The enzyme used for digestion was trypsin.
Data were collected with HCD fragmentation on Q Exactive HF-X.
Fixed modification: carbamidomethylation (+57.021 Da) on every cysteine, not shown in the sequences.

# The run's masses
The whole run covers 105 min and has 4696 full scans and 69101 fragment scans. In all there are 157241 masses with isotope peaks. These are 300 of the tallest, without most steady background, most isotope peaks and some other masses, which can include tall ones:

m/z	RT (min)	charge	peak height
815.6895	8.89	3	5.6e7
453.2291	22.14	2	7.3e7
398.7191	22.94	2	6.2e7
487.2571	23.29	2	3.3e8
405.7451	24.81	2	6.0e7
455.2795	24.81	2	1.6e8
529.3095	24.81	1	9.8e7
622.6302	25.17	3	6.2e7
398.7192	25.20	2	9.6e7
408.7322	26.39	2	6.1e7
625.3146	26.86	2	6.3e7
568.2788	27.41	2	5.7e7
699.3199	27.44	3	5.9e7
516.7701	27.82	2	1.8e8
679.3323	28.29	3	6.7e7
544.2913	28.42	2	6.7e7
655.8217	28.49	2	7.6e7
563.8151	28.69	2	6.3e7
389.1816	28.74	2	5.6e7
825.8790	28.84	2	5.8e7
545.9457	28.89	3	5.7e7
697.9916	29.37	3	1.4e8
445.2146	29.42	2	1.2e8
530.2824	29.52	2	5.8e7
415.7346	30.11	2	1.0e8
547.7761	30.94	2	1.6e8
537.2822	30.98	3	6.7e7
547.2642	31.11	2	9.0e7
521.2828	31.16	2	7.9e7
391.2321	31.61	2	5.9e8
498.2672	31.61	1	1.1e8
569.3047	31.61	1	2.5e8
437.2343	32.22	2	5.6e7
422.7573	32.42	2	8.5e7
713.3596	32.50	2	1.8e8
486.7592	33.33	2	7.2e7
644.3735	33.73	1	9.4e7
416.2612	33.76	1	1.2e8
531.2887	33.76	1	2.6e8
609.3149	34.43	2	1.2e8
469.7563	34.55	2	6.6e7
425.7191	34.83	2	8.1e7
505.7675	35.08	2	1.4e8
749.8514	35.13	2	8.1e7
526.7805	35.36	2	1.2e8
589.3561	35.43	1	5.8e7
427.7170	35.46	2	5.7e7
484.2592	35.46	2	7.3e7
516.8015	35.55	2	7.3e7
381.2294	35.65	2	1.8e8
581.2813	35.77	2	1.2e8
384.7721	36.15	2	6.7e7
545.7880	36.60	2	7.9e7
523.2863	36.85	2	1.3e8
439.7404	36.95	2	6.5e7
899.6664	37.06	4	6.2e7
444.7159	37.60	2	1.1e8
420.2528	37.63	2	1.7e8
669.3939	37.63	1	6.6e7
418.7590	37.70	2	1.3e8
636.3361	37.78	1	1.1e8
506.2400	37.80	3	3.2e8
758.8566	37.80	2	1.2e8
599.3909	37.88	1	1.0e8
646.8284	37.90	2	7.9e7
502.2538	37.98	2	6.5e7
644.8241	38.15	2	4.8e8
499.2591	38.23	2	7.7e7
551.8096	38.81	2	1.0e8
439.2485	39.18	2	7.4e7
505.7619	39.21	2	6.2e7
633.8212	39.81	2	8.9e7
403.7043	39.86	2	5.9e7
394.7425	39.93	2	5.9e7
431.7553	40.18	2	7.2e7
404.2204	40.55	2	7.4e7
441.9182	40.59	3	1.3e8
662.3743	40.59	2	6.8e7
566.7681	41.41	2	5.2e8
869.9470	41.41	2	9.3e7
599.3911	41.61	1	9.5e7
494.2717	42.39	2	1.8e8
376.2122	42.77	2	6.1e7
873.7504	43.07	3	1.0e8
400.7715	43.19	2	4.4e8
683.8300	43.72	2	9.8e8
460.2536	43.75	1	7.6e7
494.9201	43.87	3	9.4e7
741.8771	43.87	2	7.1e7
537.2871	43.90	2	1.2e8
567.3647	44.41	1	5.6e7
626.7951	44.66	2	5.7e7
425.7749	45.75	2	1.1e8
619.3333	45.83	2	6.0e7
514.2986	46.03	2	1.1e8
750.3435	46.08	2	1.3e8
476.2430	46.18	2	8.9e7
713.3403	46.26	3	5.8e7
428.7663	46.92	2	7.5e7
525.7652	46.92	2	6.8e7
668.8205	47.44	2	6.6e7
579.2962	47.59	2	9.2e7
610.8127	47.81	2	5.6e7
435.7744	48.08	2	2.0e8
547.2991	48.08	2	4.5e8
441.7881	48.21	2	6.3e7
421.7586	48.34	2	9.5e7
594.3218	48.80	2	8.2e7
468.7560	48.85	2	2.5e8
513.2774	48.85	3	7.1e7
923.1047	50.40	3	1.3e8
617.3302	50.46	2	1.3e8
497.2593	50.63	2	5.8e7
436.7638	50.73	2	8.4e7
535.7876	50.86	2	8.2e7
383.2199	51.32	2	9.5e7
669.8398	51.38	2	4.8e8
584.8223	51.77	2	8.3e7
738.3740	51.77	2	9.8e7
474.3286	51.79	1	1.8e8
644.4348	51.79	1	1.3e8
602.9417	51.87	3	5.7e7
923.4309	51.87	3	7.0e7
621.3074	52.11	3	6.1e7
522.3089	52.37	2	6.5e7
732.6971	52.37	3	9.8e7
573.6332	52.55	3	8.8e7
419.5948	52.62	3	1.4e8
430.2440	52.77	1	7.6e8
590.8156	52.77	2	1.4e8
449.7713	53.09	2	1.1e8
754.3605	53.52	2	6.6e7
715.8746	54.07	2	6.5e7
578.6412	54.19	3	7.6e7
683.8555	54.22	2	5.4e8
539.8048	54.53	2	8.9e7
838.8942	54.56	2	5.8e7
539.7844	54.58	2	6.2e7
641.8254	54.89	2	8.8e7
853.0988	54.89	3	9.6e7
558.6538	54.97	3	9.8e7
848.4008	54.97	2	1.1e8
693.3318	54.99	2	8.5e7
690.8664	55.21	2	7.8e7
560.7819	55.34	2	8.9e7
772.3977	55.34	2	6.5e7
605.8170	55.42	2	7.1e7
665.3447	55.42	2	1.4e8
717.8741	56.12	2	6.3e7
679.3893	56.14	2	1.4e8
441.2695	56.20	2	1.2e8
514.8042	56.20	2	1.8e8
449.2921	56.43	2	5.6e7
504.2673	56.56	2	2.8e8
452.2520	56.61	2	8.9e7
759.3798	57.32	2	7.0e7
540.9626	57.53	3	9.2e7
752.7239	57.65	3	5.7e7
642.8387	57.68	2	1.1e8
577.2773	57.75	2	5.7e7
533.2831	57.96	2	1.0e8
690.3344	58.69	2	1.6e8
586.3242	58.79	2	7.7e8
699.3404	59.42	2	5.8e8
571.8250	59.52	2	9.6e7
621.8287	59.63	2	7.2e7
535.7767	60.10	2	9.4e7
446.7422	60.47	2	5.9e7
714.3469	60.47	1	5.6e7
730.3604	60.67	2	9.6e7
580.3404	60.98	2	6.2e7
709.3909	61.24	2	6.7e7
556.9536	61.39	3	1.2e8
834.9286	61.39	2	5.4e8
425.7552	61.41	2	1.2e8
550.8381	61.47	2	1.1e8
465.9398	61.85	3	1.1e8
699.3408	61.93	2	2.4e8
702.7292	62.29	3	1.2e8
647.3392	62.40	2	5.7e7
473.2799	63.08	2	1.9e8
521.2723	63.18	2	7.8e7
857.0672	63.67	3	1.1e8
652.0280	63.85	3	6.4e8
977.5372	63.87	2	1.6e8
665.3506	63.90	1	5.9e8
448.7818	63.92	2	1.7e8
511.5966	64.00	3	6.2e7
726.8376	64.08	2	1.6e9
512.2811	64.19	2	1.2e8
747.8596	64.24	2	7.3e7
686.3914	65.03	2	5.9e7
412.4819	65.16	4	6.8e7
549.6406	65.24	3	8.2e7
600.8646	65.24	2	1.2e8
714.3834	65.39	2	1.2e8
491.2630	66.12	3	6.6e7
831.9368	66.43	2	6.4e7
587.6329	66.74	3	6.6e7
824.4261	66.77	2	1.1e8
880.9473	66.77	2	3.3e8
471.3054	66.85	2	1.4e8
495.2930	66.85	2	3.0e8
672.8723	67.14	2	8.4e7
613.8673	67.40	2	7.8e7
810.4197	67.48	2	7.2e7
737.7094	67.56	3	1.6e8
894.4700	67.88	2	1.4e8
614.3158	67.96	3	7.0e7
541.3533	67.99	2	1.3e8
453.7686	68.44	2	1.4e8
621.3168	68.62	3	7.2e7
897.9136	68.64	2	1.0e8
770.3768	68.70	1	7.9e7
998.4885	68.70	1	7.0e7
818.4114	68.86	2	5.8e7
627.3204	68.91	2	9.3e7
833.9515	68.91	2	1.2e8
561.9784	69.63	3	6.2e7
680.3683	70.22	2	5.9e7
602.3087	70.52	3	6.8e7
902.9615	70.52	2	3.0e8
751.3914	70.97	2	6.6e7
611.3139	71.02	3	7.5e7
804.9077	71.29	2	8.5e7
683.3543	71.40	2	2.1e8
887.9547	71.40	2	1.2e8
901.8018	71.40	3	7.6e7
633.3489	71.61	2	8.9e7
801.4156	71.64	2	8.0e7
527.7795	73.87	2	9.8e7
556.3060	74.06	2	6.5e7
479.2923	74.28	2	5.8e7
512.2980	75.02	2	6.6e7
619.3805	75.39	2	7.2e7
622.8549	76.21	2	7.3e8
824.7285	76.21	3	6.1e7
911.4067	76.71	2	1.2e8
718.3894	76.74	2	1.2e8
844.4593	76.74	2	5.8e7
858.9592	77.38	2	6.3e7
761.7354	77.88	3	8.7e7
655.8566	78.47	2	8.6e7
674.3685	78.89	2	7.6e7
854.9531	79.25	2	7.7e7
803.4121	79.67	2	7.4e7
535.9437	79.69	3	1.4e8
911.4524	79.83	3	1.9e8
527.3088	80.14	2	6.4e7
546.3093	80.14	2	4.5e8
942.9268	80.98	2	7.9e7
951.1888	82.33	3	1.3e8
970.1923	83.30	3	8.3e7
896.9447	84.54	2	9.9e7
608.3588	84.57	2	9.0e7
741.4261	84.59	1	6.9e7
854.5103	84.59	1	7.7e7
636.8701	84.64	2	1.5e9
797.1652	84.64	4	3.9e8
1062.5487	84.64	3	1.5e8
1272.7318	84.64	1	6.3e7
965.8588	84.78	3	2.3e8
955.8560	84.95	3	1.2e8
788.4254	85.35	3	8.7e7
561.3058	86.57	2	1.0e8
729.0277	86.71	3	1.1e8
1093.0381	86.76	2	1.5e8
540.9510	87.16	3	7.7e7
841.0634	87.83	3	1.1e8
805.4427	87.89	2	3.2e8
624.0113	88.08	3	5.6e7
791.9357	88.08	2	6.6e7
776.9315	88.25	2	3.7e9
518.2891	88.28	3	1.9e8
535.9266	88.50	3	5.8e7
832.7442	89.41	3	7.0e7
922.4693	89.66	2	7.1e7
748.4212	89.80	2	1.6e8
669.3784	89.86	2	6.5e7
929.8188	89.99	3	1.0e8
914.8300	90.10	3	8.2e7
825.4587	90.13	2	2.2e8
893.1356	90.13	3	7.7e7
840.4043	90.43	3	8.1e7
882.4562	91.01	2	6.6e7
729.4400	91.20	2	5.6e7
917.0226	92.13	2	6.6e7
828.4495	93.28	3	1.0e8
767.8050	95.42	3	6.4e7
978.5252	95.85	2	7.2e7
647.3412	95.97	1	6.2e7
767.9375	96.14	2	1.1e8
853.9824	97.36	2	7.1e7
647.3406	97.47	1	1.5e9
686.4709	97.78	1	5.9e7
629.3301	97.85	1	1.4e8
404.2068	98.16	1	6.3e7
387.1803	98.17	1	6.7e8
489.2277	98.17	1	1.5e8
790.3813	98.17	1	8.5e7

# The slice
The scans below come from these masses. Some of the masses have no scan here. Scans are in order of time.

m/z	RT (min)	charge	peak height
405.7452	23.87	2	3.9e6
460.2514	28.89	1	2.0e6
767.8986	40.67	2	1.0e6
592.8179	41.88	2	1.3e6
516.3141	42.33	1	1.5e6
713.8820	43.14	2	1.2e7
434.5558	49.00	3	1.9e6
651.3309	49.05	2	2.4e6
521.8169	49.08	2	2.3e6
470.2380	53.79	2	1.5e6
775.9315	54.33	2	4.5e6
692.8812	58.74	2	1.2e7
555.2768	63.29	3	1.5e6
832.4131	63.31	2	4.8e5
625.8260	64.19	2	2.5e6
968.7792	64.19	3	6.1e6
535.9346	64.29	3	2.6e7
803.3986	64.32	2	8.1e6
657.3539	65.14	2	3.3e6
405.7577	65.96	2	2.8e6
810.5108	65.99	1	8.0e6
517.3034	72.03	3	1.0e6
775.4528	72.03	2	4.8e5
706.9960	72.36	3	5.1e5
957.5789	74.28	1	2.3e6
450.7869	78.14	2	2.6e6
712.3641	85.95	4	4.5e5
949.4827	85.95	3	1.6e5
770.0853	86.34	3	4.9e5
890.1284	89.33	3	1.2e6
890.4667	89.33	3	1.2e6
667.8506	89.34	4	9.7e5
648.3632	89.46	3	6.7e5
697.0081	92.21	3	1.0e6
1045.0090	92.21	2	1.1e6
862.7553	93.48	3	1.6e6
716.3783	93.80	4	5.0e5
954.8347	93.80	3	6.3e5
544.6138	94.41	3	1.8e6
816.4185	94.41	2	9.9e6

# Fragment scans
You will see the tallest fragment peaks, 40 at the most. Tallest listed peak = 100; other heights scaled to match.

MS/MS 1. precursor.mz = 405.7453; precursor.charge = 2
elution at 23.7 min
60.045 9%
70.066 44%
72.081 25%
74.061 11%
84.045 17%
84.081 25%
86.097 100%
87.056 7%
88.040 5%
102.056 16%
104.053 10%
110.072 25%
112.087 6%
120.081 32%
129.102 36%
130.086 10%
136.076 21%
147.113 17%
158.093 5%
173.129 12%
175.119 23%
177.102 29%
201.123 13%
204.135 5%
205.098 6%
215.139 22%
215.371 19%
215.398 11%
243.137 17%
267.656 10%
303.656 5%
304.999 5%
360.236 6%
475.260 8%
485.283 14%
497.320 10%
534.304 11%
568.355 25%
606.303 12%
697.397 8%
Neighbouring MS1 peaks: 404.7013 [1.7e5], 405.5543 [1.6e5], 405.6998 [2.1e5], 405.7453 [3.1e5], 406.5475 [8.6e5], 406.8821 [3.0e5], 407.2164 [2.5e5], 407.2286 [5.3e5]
Potential peptides: {"IEAPRPK": "leaning"}
Annotated peaks:
  86.097 immonium L/I
  70.066 immonium P
  129.102 y1-H2O+
  84.081 immonium K-NH3
  568.355 y5+
  215.139 a2+
  243.137 b2+
  84.045 immonium E-H2O
  147.113 y1+
  102.056 immonium E
  130.086 y1-NH3+
  497.320 y4+
  697.397 y6+
  112.087 immonium R-NH3

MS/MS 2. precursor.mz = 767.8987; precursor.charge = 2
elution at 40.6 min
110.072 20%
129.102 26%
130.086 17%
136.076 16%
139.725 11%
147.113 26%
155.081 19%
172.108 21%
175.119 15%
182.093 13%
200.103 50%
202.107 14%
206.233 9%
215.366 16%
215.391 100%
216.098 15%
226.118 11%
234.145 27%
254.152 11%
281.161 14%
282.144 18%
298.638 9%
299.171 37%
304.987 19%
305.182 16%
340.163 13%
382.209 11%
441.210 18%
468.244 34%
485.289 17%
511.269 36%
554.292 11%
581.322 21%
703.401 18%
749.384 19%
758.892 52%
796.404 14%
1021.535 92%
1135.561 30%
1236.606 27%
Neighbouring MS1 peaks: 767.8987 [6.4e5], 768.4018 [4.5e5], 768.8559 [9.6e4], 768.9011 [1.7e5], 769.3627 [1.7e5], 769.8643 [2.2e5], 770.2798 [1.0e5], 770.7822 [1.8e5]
Potential peptides: {"QAVTNPQNTIYASK": "confident"}
Annotated peaks:
  1021.535 y9+
  758.892 precursor-H2O++
  200.103 b2+
  299.171 b3+
  511.269 y9++
  468.244 y4+
  1135.561 y10+
  234.145 y2+
  1236.606 y11+
  147.113 y1+
  129.102 y1-H2O+
  172.108 a2+
  581.322 y5+
  282.144 b3-NH3+
  441.210 internal TNPQ
  130.086 y1-NH3+
  136.076 immonium Y
  305.182 y3+
  216.098 internal TN
  281.161 b3-H2O+
  340.163 internal NPQ
  182.093 b2-H2O+
  226.118 internal PQ
  382.209 b4-H2O+
  554.292 internal PQNTI

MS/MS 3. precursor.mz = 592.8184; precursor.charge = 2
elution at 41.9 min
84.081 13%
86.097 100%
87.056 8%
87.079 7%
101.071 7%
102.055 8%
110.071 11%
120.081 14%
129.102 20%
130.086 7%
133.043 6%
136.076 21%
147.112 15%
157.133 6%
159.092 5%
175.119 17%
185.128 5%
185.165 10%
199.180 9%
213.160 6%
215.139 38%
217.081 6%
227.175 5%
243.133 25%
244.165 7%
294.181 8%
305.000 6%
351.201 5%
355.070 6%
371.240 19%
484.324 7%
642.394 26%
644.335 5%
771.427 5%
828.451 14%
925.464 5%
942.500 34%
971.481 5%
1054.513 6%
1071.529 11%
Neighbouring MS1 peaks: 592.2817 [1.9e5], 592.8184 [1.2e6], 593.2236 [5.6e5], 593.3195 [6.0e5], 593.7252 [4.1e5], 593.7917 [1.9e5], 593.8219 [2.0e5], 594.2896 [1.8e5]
Potential peptides: {"IENGEGTLPVR": "confident"}
Annotated peaks:
  86.097 immonium L/I
  215.139 a2+
  942.500 y9+
  642.394 y6+
  243.133 b2+
  371.240 y3+
  175.119 y1+
  828.451 y8+
  87.056 immonium N
  102.055 immonium E
  484.324 y4+
  1054.513 y10-NH3+
  771.427 y7+
  925.464 y9-NH3+

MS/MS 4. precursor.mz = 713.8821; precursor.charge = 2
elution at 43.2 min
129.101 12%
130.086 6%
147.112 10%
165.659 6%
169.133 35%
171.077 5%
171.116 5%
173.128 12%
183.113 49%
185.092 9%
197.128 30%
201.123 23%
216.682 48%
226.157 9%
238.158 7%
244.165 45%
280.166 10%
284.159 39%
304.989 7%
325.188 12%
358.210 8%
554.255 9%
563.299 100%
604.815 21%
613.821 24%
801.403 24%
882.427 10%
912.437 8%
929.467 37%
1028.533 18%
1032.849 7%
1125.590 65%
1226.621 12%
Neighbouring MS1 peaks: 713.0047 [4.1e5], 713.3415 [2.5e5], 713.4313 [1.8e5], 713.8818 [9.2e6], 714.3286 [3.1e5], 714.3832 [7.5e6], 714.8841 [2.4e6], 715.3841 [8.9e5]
Potential peptides: {"VTTPVQNDTLNPK": "confident"}
Annotated peaks:
  563.299 y10++
  1125.590 y10+
  183.113 b2-H2O+
  244.165 y2+
  284.159 b3-H2O+
  929.467 y8+
  169.133 internal PV-CO
  197.128 internal PV
  801.403 y7+
  613.821 y11++
  201.123 b2+
  604.815 y11-H2O++
  1028.533 y9+
  173.128 a2+
  1226.621 y11+
  129.101 y1-H2O+
  325.188 internal PVQ
  147.112 y1+
  554.255 internal PVQND
  226.157 y2-H2O+
  358.210 y3+
  912.437 y8-NH3+
  130.086 y1-NH3+

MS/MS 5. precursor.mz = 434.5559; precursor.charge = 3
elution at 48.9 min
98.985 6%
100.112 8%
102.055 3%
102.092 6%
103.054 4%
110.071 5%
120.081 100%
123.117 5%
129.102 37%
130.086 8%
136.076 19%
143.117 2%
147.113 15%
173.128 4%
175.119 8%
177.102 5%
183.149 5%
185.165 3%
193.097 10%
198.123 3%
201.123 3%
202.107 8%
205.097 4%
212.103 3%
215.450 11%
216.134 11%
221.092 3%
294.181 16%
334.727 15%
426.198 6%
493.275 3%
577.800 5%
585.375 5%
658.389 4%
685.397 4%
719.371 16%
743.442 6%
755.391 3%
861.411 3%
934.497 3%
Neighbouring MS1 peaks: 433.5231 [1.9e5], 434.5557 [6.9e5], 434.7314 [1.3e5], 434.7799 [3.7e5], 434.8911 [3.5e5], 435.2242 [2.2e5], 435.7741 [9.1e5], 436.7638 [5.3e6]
Potential peptides: {"FGYSKPNVDFK": "confident"}
Annotated peaks:
  120.081 immonium F
  129.102 y1-H2O+
  136.076 immonium Y
  719.371 y6+
  294.181 y2+
  147.113 y1+
  216.134 internal SK
  193.097 internal GY-CO
  130.086 y1-NH3+
  426.198 internal PNVD
  177.102 a2+
  577.800 y10++
  205.097 b2+
  221.092 internal GY
  934.497 y8+
  212.103 internal PN
  198.123 internal SK-H2O

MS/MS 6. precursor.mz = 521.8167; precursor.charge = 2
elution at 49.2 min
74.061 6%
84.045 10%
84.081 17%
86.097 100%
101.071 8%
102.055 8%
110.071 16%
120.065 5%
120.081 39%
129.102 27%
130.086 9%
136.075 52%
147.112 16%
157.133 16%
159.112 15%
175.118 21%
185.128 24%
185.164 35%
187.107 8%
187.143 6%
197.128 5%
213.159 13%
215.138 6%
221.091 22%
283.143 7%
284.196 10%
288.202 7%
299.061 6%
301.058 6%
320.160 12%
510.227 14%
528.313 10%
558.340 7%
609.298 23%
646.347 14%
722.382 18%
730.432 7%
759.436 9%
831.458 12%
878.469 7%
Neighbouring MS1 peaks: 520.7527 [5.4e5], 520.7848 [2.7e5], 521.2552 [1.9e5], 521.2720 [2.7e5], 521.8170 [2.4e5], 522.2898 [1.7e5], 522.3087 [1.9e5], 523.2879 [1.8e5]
Potential peptides: {"ALVIGGTGAVGK": "fairly confident"}
Annotated peaks:
  86.097 immonium L/I
  129.102 y1-H2O+
  185.128 b2+
  84.081 immonium K-NH3
  147.112 y1+
  157.133 a2+
  646.347 y8+
  284.196 b3+
  759.436 y9+
  130.086 y1-NH3+
  187.107 y2-NH3+
  74.061 immonium T

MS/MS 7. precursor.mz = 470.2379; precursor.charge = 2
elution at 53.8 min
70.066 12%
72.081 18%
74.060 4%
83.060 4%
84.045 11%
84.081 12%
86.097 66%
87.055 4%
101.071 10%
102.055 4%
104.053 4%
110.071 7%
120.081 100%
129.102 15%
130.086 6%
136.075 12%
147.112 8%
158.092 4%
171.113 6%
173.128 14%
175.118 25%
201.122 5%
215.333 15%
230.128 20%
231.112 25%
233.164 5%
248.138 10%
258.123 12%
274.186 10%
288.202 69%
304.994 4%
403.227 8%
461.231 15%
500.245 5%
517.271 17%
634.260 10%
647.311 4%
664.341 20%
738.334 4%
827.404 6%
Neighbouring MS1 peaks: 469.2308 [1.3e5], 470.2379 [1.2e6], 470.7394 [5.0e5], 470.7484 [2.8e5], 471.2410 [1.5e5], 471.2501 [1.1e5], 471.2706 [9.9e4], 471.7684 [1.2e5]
Potential peptides: {"QFFNDIR": "fairly confident"}
Annotated peaks:
  120.081 immonium F
  288.202 y2+
  86.097 immonium L/I
  175.118 y1+
  664.341 y5+
  517.271 y4+
  461.231 precursor-H2O++
  258.123 b2-H2O+
  84.045 immonium Q-NH3
  248.138 a2+
  634.260 b5-H2O+
  101.071 a1+
  403.227 y3+
  500.245 y4-NH3+
  647.311 y5-NH3+
  158.092 y1-NH3+
  87.055 immonium N

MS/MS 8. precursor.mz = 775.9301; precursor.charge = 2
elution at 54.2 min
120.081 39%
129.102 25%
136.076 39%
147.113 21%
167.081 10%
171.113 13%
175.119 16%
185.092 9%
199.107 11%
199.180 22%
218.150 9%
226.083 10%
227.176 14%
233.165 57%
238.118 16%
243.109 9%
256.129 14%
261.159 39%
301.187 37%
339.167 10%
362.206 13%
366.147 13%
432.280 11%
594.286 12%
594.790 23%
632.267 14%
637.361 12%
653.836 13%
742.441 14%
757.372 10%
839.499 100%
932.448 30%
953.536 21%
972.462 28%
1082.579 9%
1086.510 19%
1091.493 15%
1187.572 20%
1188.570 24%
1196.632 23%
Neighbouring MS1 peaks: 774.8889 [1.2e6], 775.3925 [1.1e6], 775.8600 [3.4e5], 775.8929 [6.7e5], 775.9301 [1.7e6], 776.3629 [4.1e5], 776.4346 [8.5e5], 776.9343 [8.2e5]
Potential peptides: {"ILQNENPPNVTLAK": "confident"}
Annotated peaks:
  839.499 y8+
  129.102 y1-H2O+
  1196.632 y11+
  199.180 a2+
  147.113 y1+
  953.536 y9+
  227.176 b2+
  742.441 y7+
  653.836 y12-H2O++
  432.280 y4+
  218.150 y2+
  1082.579 y10+

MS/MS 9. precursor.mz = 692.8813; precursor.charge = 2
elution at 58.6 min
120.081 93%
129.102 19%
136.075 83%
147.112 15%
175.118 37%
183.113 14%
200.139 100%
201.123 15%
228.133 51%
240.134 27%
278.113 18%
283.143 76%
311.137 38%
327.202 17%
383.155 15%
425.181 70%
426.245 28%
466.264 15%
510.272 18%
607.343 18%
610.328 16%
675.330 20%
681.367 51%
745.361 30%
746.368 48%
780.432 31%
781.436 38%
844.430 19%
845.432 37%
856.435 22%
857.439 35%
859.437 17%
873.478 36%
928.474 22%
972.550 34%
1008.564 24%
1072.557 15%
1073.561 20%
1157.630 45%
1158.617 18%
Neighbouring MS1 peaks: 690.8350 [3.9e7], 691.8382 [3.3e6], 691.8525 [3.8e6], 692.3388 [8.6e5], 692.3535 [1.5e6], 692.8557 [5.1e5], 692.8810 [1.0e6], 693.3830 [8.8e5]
Potential peptides: {"NINAVENQILTR": "fairly confident"}
Annotated peaks:
  200.139 a2+
  228.133 b2+
  1157.630 y10+
  175.118 y1+
  873.478 y7+
  972.550 y8+

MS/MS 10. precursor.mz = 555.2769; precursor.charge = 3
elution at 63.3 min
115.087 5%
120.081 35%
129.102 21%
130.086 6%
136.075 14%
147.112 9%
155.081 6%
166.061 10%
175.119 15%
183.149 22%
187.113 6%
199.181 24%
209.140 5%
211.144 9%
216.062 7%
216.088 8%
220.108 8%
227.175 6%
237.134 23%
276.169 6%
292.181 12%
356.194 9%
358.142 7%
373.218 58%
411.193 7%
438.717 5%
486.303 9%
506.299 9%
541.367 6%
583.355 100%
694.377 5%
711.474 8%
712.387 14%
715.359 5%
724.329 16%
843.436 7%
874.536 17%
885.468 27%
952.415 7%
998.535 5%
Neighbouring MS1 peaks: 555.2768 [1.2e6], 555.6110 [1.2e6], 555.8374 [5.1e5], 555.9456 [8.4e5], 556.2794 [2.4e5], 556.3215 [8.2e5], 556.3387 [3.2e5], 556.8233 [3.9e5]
Potential peptides: {"FKDEFGPMEPLPTR": "confident"}
Annotated peaks:
  583.355 y5+
  373.218 y3+
  120.081 immonium F
  183.149 internal PL-CO
  724.329 b6+
  175.119 y1+
  712.387 y6+
  292.181 y5++
  486.303 y4+
  356.194 y3-NH3+
  211.144 internal PL
  952.415 b8+
  411.193 b7++
  843.436 y7+
  358.142 internal PME
  187.113 y3++
  276.169 b2+
  155.081 internal GP
  694.377 y6-H2O+

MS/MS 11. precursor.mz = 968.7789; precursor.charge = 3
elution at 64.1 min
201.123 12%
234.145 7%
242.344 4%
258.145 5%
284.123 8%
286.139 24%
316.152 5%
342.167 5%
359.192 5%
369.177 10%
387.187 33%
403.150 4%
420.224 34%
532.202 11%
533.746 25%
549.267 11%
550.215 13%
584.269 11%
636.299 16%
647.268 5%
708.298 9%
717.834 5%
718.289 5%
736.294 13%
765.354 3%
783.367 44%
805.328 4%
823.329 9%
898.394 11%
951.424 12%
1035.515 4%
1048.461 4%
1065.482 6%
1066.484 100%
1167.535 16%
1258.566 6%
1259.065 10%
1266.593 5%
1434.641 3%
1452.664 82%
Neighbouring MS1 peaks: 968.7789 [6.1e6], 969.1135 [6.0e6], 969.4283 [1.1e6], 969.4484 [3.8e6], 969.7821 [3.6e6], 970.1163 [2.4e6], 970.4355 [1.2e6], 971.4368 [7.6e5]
Potential peptides: unassigned

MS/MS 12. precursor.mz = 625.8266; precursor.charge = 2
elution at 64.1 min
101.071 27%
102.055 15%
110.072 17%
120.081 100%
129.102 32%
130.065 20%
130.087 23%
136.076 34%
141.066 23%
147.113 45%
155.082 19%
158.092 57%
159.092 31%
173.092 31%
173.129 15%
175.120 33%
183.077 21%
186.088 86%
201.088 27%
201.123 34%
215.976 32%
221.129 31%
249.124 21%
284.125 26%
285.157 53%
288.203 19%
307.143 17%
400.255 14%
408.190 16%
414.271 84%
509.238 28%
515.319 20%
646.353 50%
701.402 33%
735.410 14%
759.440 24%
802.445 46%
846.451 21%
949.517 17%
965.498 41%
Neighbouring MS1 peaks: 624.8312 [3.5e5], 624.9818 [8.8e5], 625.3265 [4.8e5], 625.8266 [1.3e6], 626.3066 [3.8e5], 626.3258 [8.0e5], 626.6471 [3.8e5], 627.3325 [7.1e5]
Potential peptides: {"NAVTELLTTCK picked at isotope +1": "confident"}
Annotated peaks:
  186.088 b2+
  158.092 a2+
  285.157 b3+
  147.113 y1+
  965.498 y8+
  129.102 y1-H2O+
  509.238 y4+
  130.087 y1-NH3+
  307.143 y2+
  408.190 y3+
  102.055 immonium E
  735.410 y6+

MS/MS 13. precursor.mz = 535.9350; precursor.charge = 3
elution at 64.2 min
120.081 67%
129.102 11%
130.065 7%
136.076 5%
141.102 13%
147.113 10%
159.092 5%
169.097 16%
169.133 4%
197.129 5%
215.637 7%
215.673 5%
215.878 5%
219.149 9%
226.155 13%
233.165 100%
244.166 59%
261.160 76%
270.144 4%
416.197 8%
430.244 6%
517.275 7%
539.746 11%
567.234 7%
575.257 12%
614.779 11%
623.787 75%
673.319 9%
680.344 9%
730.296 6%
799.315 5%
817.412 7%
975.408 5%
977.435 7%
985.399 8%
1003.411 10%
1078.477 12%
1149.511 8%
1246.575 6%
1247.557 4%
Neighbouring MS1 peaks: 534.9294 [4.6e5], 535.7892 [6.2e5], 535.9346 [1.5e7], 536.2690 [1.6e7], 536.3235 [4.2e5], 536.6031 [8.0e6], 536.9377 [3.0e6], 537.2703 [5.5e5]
Potential peptides: {"LFVPATCHYSWPK": "confident"}
Annotated peaks:
  233.165 a2+
  261.160 b2+
  623.787 y10++
  120.081 immonium F
  244.166 y2+
  169.097 internal PA
  141.102 internal PA-CO
  226.155 y2-H2O+
  575.257 y9++
  1078.477 y8+
  129.102 y1-H2O+
  539.746 y8++
  614.779 y10-H2O++
  147.113 y1+
  673.319 y11++
  680.344 y5+
  1149.511 y9+
  416.197 y10+++
  517.275 y4+
  977.435 y7+
  567.234 internal PATCH
  817.412 y6+
  1246.575 y10+
  430.244 y3+
  730.296 internal PATCHY
  136.076 immonium Y
  159.092 immonium W
  197.129 internal VP
  169.133 internal VP-CO
  270.144 internal PAT

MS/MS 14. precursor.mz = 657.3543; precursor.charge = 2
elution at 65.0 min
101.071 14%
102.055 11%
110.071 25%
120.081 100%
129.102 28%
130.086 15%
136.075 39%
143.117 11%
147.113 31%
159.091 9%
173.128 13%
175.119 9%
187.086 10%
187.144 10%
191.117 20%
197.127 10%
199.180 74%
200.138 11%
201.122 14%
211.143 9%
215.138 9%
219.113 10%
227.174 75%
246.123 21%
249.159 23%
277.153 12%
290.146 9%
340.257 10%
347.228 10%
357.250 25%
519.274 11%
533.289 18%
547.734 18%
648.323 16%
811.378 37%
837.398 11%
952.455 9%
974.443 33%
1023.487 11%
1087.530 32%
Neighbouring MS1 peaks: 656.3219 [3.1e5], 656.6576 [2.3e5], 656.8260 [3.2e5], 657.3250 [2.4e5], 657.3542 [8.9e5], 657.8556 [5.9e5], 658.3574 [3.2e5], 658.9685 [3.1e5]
Potential peptides: {"LLLYYDGETVK": "confident"}
Annotated peaks:
  227.174 b2+
  199.180 a2+
  136.075 immonium Y
  811.378 y7+
  974.443 y8+
  1087.530 y9+
  147.113 y1+
  129.102 y1-H2O+
  249.159 internal LY-CO
  533.289 y5+
  648.323 y6+
  130.086 y1-NH3+
  201.122 internal TV
  173.128 internal TV-CO
  277.153 internal LY
  102.055 immonium E
  347.228 y3+
  340.257 b3+

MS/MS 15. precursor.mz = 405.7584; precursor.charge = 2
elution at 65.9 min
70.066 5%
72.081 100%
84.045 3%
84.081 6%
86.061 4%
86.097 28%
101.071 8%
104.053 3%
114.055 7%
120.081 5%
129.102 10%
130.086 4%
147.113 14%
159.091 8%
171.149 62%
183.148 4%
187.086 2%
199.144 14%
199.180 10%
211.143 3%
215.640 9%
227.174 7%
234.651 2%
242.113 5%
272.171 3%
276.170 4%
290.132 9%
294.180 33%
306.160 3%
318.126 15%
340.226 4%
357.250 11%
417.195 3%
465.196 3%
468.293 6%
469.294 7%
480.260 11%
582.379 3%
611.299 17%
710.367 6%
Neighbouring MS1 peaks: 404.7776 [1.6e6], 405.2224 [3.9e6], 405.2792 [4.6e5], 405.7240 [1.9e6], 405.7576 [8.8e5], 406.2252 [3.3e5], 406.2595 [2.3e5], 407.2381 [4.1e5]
Potential peptides: {"(+42.01)-AQVLPIK": "fairly confident"}
Annotated peaks:
  72.081 immonium V
  86.097 immonium L/I
  147.113 y1+
  357.250 y3+
  129.102 y1-H2O+
  101.071 immonium Q
  114.055 b1+
  84.081 immonium K-NH3
  242.113 b2+
  70.066 immonium P
  340.226 y3-NH3+
  130.086 y1-NH3+
  86.061 a1+
  84.045 immonium Q-NH3

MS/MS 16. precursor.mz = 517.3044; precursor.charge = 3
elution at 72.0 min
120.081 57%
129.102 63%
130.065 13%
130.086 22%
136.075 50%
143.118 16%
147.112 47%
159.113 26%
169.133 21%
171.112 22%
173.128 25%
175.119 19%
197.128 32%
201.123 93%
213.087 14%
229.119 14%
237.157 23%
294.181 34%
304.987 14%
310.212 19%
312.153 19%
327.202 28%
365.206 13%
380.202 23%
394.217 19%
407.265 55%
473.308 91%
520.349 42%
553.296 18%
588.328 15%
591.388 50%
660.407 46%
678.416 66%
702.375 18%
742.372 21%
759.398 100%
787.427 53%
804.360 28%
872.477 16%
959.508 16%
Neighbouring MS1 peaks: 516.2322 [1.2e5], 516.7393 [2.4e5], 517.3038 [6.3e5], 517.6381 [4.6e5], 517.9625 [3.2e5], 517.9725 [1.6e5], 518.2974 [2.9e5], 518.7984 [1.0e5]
Potential peptides: {"PPVILASLGNDPTKK": "confident"}
Annotated peaks:
  759.398 y7+
  201.123 internal SL
  473.308 y4+
  678.416 b7+
  129.102 y1-H2O+
  407.265 b4+
  591.388 b6+
  147.112 y1+
  660.407 b7-H2O+
  520.349 b5+
  294.181 b3+
  197.128 internal PV
  327.202 internal PTK
  173.128 internal SL-CO
  237.157 y4++
  380.202 y7++
  171.112 internal LG
  130.086 y1-NH3+
  742.372 y7-NH3+
  169.133 internal PV-CO
  310.212 internal PVI
  702.375 y6+
  872.477 y8+
  959.508 y9+
  143.118 internal LG-CO
  588.328 y5+
  213.087 internal DP

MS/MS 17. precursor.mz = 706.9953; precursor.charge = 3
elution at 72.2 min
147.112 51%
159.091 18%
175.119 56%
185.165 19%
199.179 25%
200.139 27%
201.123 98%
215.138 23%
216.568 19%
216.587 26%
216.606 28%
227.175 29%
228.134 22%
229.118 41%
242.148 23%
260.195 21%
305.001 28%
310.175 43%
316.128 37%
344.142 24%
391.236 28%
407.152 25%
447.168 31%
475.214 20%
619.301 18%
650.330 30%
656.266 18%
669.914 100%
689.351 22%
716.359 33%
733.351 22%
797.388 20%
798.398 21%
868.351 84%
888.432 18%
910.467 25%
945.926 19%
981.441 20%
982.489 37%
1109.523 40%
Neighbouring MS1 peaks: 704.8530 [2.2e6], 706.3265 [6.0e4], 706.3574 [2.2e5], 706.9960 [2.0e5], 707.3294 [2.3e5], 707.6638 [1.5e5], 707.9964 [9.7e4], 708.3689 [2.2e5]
Potential peptides: {"VEDFYDQIKLPDACDYK": "confident"}
Annotated peaks:
  201.123 a2+
  868.351 y7+
  147.112 y1+
  310.175 y2+
  229.118 b2+
  1109.523 y9+
  407.152 internal YDQ
  344.142 b3+
  733.351 y12++
  981.441 y8+
  945.926 y15++
  656.266 y5+
  888.432 y14++

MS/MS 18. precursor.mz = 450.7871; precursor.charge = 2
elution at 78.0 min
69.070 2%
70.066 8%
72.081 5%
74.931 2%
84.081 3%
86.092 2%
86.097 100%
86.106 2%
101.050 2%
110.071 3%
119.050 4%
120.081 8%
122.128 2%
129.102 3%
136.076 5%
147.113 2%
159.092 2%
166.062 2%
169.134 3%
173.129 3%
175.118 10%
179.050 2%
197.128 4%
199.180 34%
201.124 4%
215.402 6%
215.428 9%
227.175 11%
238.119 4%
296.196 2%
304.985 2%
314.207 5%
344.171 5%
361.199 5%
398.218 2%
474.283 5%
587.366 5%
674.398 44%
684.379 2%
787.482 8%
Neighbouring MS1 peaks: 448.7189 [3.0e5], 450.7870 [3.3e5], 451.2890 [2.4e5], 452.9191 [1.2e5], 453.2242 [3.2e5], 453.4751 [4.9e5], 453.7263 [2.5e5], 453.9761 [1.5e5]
Potential peptides: {"ILSLIWR": "fairly confident"}
Annotated peaks:
  86.097 immonium L/I
  674.398 y5+
  199.180 a2+
  227.175 b2+
  175.118 y1+
  787.482 y6+
  344.171 y2-NH3+
  361.199 y2+
  314.207 b3+
  474.283 y3+
  587.366 y4+
  201.124 internal LS
  173.129 internal LS-CO
  296.196 b3-H2O+
  159.092 immonium W

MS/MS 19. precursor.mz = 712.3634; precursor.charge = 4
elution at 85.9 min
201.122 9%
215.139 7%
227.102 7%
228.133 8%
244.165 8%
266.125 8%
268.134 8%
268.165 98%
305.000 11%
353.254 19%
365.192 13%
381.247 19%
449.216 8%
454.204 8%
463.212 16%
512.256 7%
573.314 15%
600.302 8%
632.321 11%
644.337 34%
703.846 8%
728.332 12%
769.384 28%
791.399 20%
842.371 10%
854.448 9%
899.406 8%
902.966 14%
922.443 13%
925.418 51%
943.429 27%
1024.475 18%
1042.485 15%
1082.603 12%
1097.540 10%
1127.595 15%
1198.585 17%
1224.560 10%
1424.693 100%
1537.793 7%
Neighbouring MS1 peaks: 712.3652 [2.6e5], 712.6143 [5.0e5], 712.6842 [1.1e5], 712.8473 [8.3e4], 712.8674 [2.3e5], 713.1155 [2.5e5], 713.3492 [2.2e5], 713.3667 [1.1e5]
Potential peptides: {"AHGVFTDGGTVPGIIPETSQLHYFFR": "confident"}
Annotated peaks:
  1424.693 y11+
  268.165 internal PGI
  925.418 b10-H2O+
  769.384 y5+
  943.429 b10+
  381.247 internal PGII
  1024.475 b11-H2O+
  1198.585 y9+
  463.212 b10-H2O++
  1042.485 b11+
  902.966 y15++
  365.192 b4+
  728.332 b7+
  632.321 y4+
  1097.540 y8+
  842.371 b9+
  201.122 internal TV
  854.448 y14++
  703.846 y11-H2O++
  266.125 b3+
  1537.793 y12+
  227.102 internal PE
  512.256 b5+

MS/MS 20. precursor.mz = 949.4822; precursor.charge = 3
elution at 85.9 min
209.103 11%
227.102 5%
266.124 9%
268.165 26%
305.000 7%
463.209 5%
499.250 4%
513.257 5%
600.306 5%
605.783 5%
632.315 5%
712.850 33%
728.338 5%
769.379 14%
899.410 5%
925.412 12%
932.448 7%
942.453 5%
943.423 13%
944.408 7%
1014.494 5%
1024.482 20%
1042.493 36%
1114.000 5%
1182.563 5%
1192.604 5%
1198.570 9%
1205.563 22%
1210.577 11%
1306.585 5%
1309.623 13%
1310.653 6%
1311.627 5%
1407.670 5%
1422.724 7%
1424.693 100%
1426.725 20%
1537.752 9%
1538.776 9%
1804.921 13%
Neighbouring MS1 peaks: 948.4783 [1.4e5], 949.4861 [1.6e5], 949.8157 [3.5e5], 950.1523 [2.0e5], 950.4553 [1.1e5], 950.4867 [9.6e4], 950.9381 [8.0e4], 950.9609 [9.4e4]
Same neutral mass as scan 19, at another charge and at about the same time. Shared peaks include that scan's b3+, b7+, b10+, b11+, y4+, y5+ and y11+.
Potential peptides: {"AHGVFTDGGTVPGIIPETSQLHYFFR": "fairly confident"}
Annotated peaks:
  1424.693 y11+
  1042.493 b11+
  712.850 y11++
  268.165 internal PGI
  1024.482 b11-H2O+
  769.379 y5+
  943.423 b10+
  1804.921 y15+
  1309.623 y10-H2O+
  925.412 b10-H2O+
  209.103 b2+
  266.124 b3+
  1537.752 y12+
  1422.724 b15+
  1310.653 y24-H2O++
  463.209 b10-H2O++
  1014.494 a11+
  632.315 y4+
  227.102 internal PE
  1407.670 y11-NH3+
  728.338 b7+

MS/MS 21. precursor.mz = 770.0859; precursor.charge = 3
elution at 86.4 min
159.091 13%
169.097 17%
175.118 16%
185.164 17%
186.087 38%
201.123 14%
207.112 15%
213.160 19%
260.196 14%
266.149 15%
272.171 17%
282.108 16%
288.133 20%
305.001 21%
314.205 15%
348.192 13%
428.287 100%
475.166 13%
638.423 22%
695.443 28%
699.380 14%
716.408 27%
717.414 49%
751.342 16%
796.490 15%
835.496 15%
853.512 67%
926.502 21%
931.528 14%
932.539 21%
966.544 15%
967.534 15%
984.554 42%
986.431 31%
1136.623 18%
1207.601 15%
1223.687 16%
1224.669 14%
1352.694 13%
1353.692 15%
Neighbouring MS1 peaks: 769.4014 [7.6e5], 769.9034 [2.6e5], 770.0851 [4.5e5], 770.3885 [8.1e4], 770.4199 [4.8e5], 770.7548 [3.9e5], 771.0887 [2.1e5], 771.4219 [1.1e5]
Potential peptides: {"IVTWAQAGVDPSVMGTGPIPAIK": "confident"}
Annotated peaks:
  428.287 y4+
  853.512 y9+
  984.554 y10+
  695.443 y7+
  638.423 y6+
  926.502 b9+
  288.133 internal TW
  213.160 b2+
  185.164 a2+
  169.097 internal PA
  796.490 y8+
  966.544 y10-H2O+
  314.205 b3+
  835.496 y9-H2O+
  967.534 y10-NH3+
  1207.601 b12-H2O+
  201.123 internal VT
  260.196 y2+
  699.380 b6+
  159.091 immonium W

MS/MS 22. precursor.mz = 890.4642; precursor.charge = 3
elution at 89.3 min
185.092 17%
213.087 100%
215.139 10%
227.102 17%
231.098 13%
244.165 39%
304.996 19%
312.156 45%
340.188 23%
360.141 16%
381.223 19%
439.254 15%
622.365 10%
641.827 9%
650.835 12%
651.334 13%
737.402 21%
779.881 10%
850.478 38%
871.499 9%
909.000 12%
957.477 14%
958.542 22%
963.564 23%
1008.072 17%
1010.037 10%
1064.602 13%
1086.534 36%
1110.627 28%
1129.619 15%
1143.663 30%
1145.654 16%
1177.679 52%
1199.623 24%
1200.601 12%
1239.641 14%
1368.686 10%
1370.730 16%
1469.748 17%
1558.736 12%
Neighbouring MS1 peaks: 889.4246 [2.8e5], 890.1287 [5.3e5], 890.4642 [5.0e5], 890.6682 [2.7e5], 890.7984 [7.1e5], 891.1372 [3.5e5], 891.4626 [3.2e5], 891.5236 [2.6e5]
Potential peptides: {"KIEIENTEEITEEFLLDQLHPK picked at isotope +1": "confident"}
Annotated peaks:
  244.165 y2+
  850.478 y7+
  1086.534 b9+
  1110.627 y9+
  1199.623 b10+
  963.564 y8+
  737.402 y6+
  381.223 y3+
  1469.748 y12+
  360.141 internal TEE
  957.477 b8+
  651.334 b11++ isotope
  1558.736 b13+
  650.835 b11++
  779.881 b13++
  622.365 y5+
  641.827 b11-H2O++

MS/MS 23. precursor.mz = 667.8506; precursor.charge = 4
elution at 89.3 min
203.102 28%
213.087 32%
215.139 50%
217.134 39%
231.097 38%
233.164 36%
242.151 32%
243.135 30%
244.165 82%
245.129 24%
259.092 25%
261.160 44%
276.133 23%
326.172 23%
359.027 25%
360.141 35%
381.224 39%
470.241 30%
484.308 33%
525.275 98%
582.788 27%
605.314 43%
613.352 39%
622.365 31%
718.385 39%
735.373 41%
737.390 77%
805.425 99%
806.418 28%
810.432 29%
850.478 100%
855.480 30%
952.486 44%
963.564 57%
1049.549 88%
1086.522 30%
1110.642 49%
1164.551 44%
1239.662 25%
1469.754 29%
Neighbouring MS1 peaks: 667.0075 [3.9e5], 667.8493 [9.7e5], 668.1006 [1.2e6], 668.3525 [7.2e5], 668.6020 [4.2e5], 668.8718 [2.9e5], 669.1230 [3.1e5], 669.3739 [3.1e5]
Potential peptides: {"KIEIENTEEITEEFLLDQLHPK": "confident"}
Annotated peaks:
  850.478 y7+
  244.165 y2+
  737.390 y6+
  963.564 y8+
  215.139 internal IT
  1110.642 y9+
  261.160 internal FL
  735.373 y12++
  613.352 b5+
  381.224 y3+
  231.097 internal TE
  233.164 internal FL-CO
  360.141 internal TEE
  484.308 b4+
  213.087 internal TE-H2O
  242.151 internal QL
  622.365 y5+
  470.241 b8-H2O++
  1086.522 b9+
  243.135 internal IE
  810.432 b7-H2O+
  1469.754 y12+
  203.102 internal TE-CO
  259.092 internal EE
  1239.662 y10+

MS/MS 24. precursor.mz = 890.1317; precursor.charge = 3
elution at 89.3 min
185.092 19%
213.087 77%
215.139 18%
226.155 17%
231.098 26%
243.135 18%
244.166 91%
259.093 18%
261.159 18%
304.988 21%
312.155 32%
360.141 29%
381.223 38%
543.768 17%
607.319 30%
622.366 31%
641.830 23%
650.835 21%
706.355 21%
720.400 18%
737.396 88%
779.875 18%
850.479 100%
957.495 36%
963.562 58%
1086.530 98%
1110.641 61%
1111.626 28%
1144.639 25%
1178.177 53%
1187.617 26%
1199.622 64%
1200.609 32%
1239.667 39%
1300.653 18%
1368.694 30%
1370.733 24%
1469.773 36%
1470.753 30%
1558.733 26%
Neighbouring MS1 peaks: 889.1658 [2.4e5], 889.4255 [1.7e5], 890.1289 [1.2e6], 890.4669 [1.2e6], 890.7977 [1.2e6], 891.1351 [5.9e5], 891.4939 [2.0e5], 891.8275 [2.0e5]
Same neutral mass as scan 23, at another charge and at about the same time. Recurring here: that scan's y3+, y5+, y6+, y7+, y8+, y9+, y10+ and y12+.
Potential peptides: {"KIEIENTEEITEEFLLDQLHPK": "confident"}
Annotated peaks:
  850.479 y7+
  1086.530 b9+
  244.166 y2+
  737.396 y6+
  213.087 internal TE-H2O
  1199.622 b10+
  1110.641 y9+
  963.562 y8+
  1239.667 y10+
  381.223 y3+
  1469.773 y12+
  957.495 b8+
  622.366 y5+
  1368.694 y11+
  360.141 internal TEE
  231.098 internal TE
  1558.733 b13+
  641.830 b11-H2O++
  650.835 b11++
  706.355 b12-H2O++
  779.875 b13++
  261.159 internal FL
  259.093 internal EE
  215.139 internal IT
  1300.653 b11+
  243.135 internal IE
  543.768 b9++
  226.155 y2-H2O+

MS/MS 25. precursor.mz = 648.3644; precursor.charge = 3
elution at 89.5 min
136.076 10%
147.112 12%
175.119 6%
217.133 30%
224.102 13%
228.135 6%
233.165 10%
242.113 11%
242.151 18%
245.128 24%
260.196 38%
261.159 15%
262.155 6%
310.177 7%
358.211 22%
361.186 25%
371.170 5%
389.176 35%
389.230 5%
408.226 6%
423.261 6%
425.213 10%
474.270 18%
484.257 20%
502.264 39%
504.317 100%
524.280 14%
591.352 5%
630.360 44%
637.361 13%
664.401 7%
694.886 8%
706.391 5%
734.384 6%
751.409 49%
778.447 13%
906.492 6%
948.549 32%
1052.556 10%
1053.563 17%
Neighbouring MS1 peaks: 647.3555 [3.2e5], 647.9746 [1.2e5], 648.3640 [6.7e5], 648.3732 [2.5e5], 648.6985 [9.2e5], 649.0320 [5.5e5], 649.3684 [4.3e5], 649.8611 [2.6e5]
Potential peptides: {"SSLHVLNPFGLNIQLYK": "confident"}
Annotated peaks:
  751.409 b7+
  948.549 y8+
  524.280 b5+
  637.361 b6+
  778.447 y6+
  147.112 y1+
  425.213 b4+
  1052.556 b10+
  136.076 immonium Y
  310.177 y2+
  664.401 y5+
  734.384 b7-NH3+
  423.261 y3+

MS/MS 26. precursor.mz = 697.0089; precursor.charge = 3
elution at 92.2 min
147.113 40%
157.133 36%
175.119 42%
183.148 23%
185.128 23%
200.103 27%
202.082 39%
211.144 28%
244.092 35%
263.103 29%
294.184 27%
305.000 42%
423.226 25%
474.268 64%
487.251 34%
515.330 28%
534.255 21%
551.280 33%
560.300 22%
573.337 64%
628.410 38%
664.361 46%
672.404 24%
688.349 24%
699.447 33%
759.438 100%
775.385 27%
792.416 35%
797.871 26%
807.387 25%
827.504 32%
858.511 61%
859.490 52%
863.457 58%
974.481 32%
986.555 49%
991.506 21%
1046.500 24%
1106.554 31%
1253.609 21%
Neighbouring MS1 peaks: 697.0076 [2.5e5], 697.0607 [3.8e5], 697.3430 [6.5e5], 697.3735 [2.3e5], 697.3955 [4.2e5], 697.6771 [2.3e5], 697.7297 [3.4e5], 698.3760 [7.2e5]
Potential peptides: {"ATSNIFAMFDQAQIQEFK": "confident"}
Annotated peaks:
  863.457 y7+
  664.361 y5+
  147.113 y1+
  792.416 y6+
  487.251 b5+
  551.280 y4+
  974.481 y8-NH3+
  1106.554 y9+
  294.184 y2+
  775.385 y6-NH3+
  423.226 y3+
  534.255 y4-NH3+
  1253.609 y10+
  991.506 y8+

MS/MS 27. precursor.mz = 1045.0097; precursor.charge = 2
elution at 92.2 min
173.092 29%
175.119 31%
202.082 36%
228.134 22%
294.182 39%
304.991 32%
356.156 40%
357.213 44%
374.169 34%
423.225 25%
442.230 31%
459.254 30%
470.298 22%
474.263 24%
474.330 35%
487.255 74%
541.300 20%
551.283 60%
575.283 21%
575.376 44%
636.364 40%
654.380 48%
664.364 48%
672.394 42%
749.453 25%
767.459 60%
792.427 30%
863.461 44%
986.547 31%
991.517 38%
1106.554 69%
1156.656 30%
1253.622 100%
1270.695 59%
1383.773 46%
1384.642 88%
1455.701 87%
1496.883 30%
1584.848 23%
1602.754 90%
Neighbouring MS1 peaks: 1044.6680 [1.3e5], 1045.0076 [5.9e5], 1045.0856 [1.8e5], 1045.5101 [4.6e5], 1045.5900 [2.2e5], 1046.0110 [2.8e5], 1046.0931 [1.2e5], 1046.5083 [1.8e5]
The same neutral mass as scan 26, in a different charge state and at about the same time. Shared peaks include that scan's y3+, y4+, y5+, y6+, y7+, y8+, y9+ and y10+.
Potential peptides: {"ATSNIFAMFDQAQIQEFK": "confident"}
Annotated peaks:
  1253.622 y10+
  1602.754 y13+
  1384.642 y11+
  1455.701 y12+
  487.255 b5+
  1106.554 y9+
  551.283 y4+
  664.364 y5+
  863.461 y7+
  356.156 b4-H2O+
  294.182 y2+
  991.517 y8+
  202.082 internal SN
  374.169 b4+
  792.427 y6+
  459.254 a5+
  173.092 b2+
  423.225 y3+
  228.134 internal NI

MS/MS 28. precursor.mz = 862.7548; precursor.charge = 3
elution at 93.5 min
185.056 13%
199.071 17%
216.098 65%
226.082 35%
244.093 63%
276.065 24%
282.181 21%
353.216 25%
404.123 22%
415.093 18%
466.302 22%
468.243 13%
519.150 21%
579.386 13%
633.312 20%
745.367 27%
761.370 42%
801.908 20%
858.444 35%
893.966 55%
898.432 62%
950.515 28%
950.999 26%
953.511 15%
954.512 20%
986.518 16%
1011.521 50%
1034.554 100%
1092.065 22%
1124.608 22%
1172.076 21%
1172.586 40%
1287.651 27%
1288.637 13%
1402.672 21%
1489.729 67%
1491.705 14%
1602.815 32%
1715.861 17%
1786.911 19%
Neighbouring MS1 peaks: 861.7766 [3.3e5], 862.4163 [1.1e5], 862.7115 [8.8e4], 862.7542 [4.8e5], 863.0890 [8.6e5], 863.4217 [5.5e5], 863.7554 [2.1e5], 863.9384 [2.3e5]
Potential peptides: {"NECDPALALLSDYILHQNNVMR": "confident"}
Annotated peaks:
  1034.554 y18++
  1489.729 y12+
  216.098 a2+
  244.093 b2+
  898.432 y7+
  893.966 y15++
  1011.521 y8+
  761.370 y6+
  1172.586 y20++ isotope
  226.082 b2-H2O+
  858.444 y14++
  1602.815 y13+
  950.515 y16++
  745.367 y12++
  1287.651 y10+
  353.216 internal PALA
  276.065 internal CD
  404.123 b3+
  1124.608 y9+
  466.302 internal PALAL
  1092.065 y19++
  282.181 internal PAL
  1402.672 y11+
  519.150 b4+
  1172.076 y20++
  801.908 y13++
  633.312 y5+
  1786.911 y15+
  1715.861 y14+
  579.386 internal PALALL

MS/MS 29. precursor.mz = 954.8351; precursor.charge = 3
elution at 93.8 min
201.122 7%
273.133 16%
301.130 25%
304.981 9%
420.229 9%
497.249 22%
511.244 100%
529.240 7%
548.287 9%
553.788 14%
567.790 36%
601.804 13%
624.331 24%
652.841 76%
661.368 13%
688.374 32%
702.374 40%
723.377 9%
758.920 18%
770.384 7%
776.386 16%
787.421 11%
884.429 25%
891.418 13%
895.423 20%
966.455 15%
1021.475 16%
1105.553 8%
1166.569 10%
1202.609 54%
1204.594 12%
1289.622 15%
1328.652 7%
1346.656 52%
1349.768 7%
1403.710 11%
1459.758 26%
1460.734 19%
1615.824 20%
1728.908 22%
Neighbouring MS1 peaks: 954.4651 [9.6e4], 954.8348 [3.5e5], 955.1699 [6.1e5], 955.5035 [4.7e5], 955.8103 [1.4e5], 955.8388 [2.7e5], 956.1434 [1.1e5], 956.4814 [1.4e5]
Potential peptides: {"HYLDQLNHILGVLGSPTLDDLQCIK": "confident"}
Annotated peaks:
  511.244 b8++
  652.841 b11++
  1202.609 y10+
  1346.656 y12+
  702.374 b12++
  567.790 b9++
  1459.758 y13+
  301.130 b2+
  884.429 b7+
  624.331 b10++
  1728.908 y16+
  1615.824 y15+
  758.920 b13++
  776.386 y6+
  273.133 a2+
  1021.475 b8+
  1289.622 y11+
  661.368 y5+
  601.804 y10++
  891.418 y7+
  787.421 b14++
  548.287 y4+
  420.229 y3+
  1105.553 y9+
  529.240 b4+
  1328.652 y12-H2O+
  770.384 b6+

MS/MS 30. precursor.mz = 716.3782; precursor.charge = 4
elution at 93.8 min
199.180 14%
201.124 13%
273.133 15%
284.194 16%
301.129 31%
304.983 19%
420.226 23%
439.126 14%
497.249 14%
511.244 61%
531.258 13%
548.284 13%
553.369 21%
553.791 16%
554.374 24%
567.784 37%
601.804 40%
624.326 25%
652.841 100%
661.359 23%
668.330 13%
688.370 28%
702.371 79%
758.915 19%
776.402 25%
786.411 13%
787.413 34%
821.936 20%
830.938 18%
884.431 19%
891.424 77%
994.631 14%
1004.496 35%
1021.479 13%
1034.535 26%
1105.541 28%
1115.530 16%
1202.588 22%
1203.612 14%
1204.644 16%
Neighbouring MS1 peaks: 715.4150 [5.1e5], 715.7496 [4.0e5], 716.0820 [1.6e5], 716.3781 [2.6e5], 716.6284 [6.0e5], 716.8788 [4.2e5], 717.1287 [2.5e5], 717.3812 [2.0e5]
The same neutral mass as scan 29, in a different charge state and at about the same time. The peaks in common include that scan's y3+, y4+, y5+, y6+, y7+, y9+, y10+ and y10++.
Potential peptides: {"HYLDQLNHILGVLGSPTLDDLQCIK": "confident"}
Annotated peaks:
  652.841 b11++
  702.371 b12++
  891.424 y7+
  511.244 b8++
  601.804 y10++
  567.784 b9++
  1004.496 y8+
  787.413 b14++
  301.129 b2+
  1105.541 y9+
  776.402 y6+
  624.326 b10++
  420.226 y3+
  661.359 y5+
  1202.588 y10+
  821.936 b15-H2O++
  884.431 b7+
  758.915 b13++
  830.938 b15++
  284.194 internal ILG
  273.133 a2+
  1021.479 b8+
  531.258 y4-NH3+
  548.284 y4+

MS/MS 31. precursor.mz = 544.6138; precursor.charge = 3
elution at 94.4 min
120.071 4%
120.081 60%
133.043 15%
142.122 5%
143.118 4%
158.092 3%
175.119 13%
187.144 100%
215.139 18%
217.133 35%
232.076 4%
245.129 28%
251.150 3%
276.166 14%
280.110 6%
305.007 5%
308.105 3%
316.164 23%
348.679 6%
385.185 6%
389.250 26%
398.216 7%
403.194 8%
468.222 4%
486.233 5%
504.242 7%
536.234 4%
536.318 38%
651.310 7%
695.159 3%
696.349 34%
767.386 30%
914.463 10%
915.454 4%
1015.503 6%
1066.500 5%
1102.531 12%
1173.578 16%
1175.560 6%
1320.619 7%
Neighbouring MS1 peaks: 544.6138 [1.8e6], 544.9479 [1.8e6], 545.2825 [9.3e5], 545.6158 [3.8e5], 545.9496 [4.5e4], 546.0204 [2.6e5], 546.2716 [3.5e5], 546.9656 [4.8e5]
Potential peptides: {"TIPFASTFACFLTR": "confident"}
Annotated peaks:
  187.144 a2+
  120.081 immonium F
  536.318 y4+
  217.133 internal PF-CO
  696.349 y5+
  767.386 y6+
  245.129 internal PF
  389.250 y3+
  316.164 internal PFA
  215.139 b2+
  1173.578 y10+
  133.043 immonium C(cam)
  276.166 y2+
  175.119 y1+
  1102.531 y9+
  914.463 y7+
  403.194 internal PFAS
  651.310 internal PFASTF
  504.242 internal PFAST
  348.679 y5++
  280.110 internal CF-CO
  1015.503 y8+
  232.076 internal AC
  308.105 internal CF
  158.092 y1-NH3+

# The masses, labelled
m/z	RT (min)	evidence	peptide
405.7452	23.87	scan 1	IEAPRPK (uncertain)
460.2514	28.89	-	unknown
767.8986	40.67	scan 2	QAVTNPQNTIYASK
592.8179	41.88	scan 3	IENGEGTLPVR
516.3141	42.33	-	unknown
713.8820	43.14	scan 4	VTTPVQNDTLNPK
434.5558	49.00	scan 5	FGYSKPNVDFK
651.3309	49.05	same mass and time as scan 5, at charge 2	FGYSKPNVDFK
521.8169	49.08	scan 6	ALVIGGTGAVGK
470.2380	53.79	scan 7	QFFNDIR
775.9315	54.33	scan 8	ILQNENPPNVTLAK
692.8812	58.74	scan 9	NINAVENQILTR
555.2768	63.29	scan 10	FKDEFGPMEPLPTR
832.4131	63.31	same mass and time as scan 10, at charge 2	FKDEFGPMEPLPTR
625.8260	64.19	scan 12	NAVTELLTTCK picked at isotope +1
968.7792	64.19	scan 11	unknown
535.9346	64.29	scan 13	LFVPATCHYSWPK
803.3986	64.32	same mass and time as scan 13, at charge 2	LFVPATCHYSWPK
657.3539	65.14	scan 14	LLLYYDGETVK
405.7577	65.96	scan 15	(+42.01)-AQVLPIK
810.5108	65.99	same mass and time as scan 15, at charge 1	(+42.01)-AQVLPIK
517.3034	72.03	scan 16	PPVILASLGNDPTKK
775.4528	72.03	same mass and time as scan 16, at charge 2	PPVILASLGNDPTKK
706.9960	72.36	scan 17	VEDFYDQIKLPDACDYK
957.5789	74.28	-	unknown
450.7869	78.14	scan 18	ILSLIWR
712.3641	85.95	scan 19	AHGVFTDGGTVPGIIPETSQLHYFFR
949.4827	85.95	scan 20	AHGVFTDGGTVPGIIPETSQLHYFFR
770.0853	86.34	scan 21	IVTWAQAGVDPSVMGTGPIPAIK
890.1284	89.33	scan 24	KIEIENTEEITEEFLLDQLHPK
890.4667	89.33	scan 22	KIEIENTEEITEEFLLDQLHPK picked at isotope +1
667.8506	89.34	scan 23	KIEIENTEEITEEFLLDQLHPK
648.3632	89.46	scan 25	SSLHVLNPFGLNIQLYK
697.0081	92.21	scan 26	ATSNIFAMFDQAQIQEFK
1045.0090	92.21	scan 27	ATSNIFAMFDQAQIQEFK
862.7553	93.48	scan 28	NECDPALALLSDYILHQNNVMR
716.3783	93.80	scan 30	HYLDQLNHILGVLGSPTLDDLQCIK
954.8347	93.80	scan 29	HYLDQLNHILGVLGSPTLDDLQCIK
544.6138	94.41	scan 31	TIPFASTFACFLTR
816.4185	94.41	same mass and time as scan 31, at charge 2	TIPFASTFACFLTR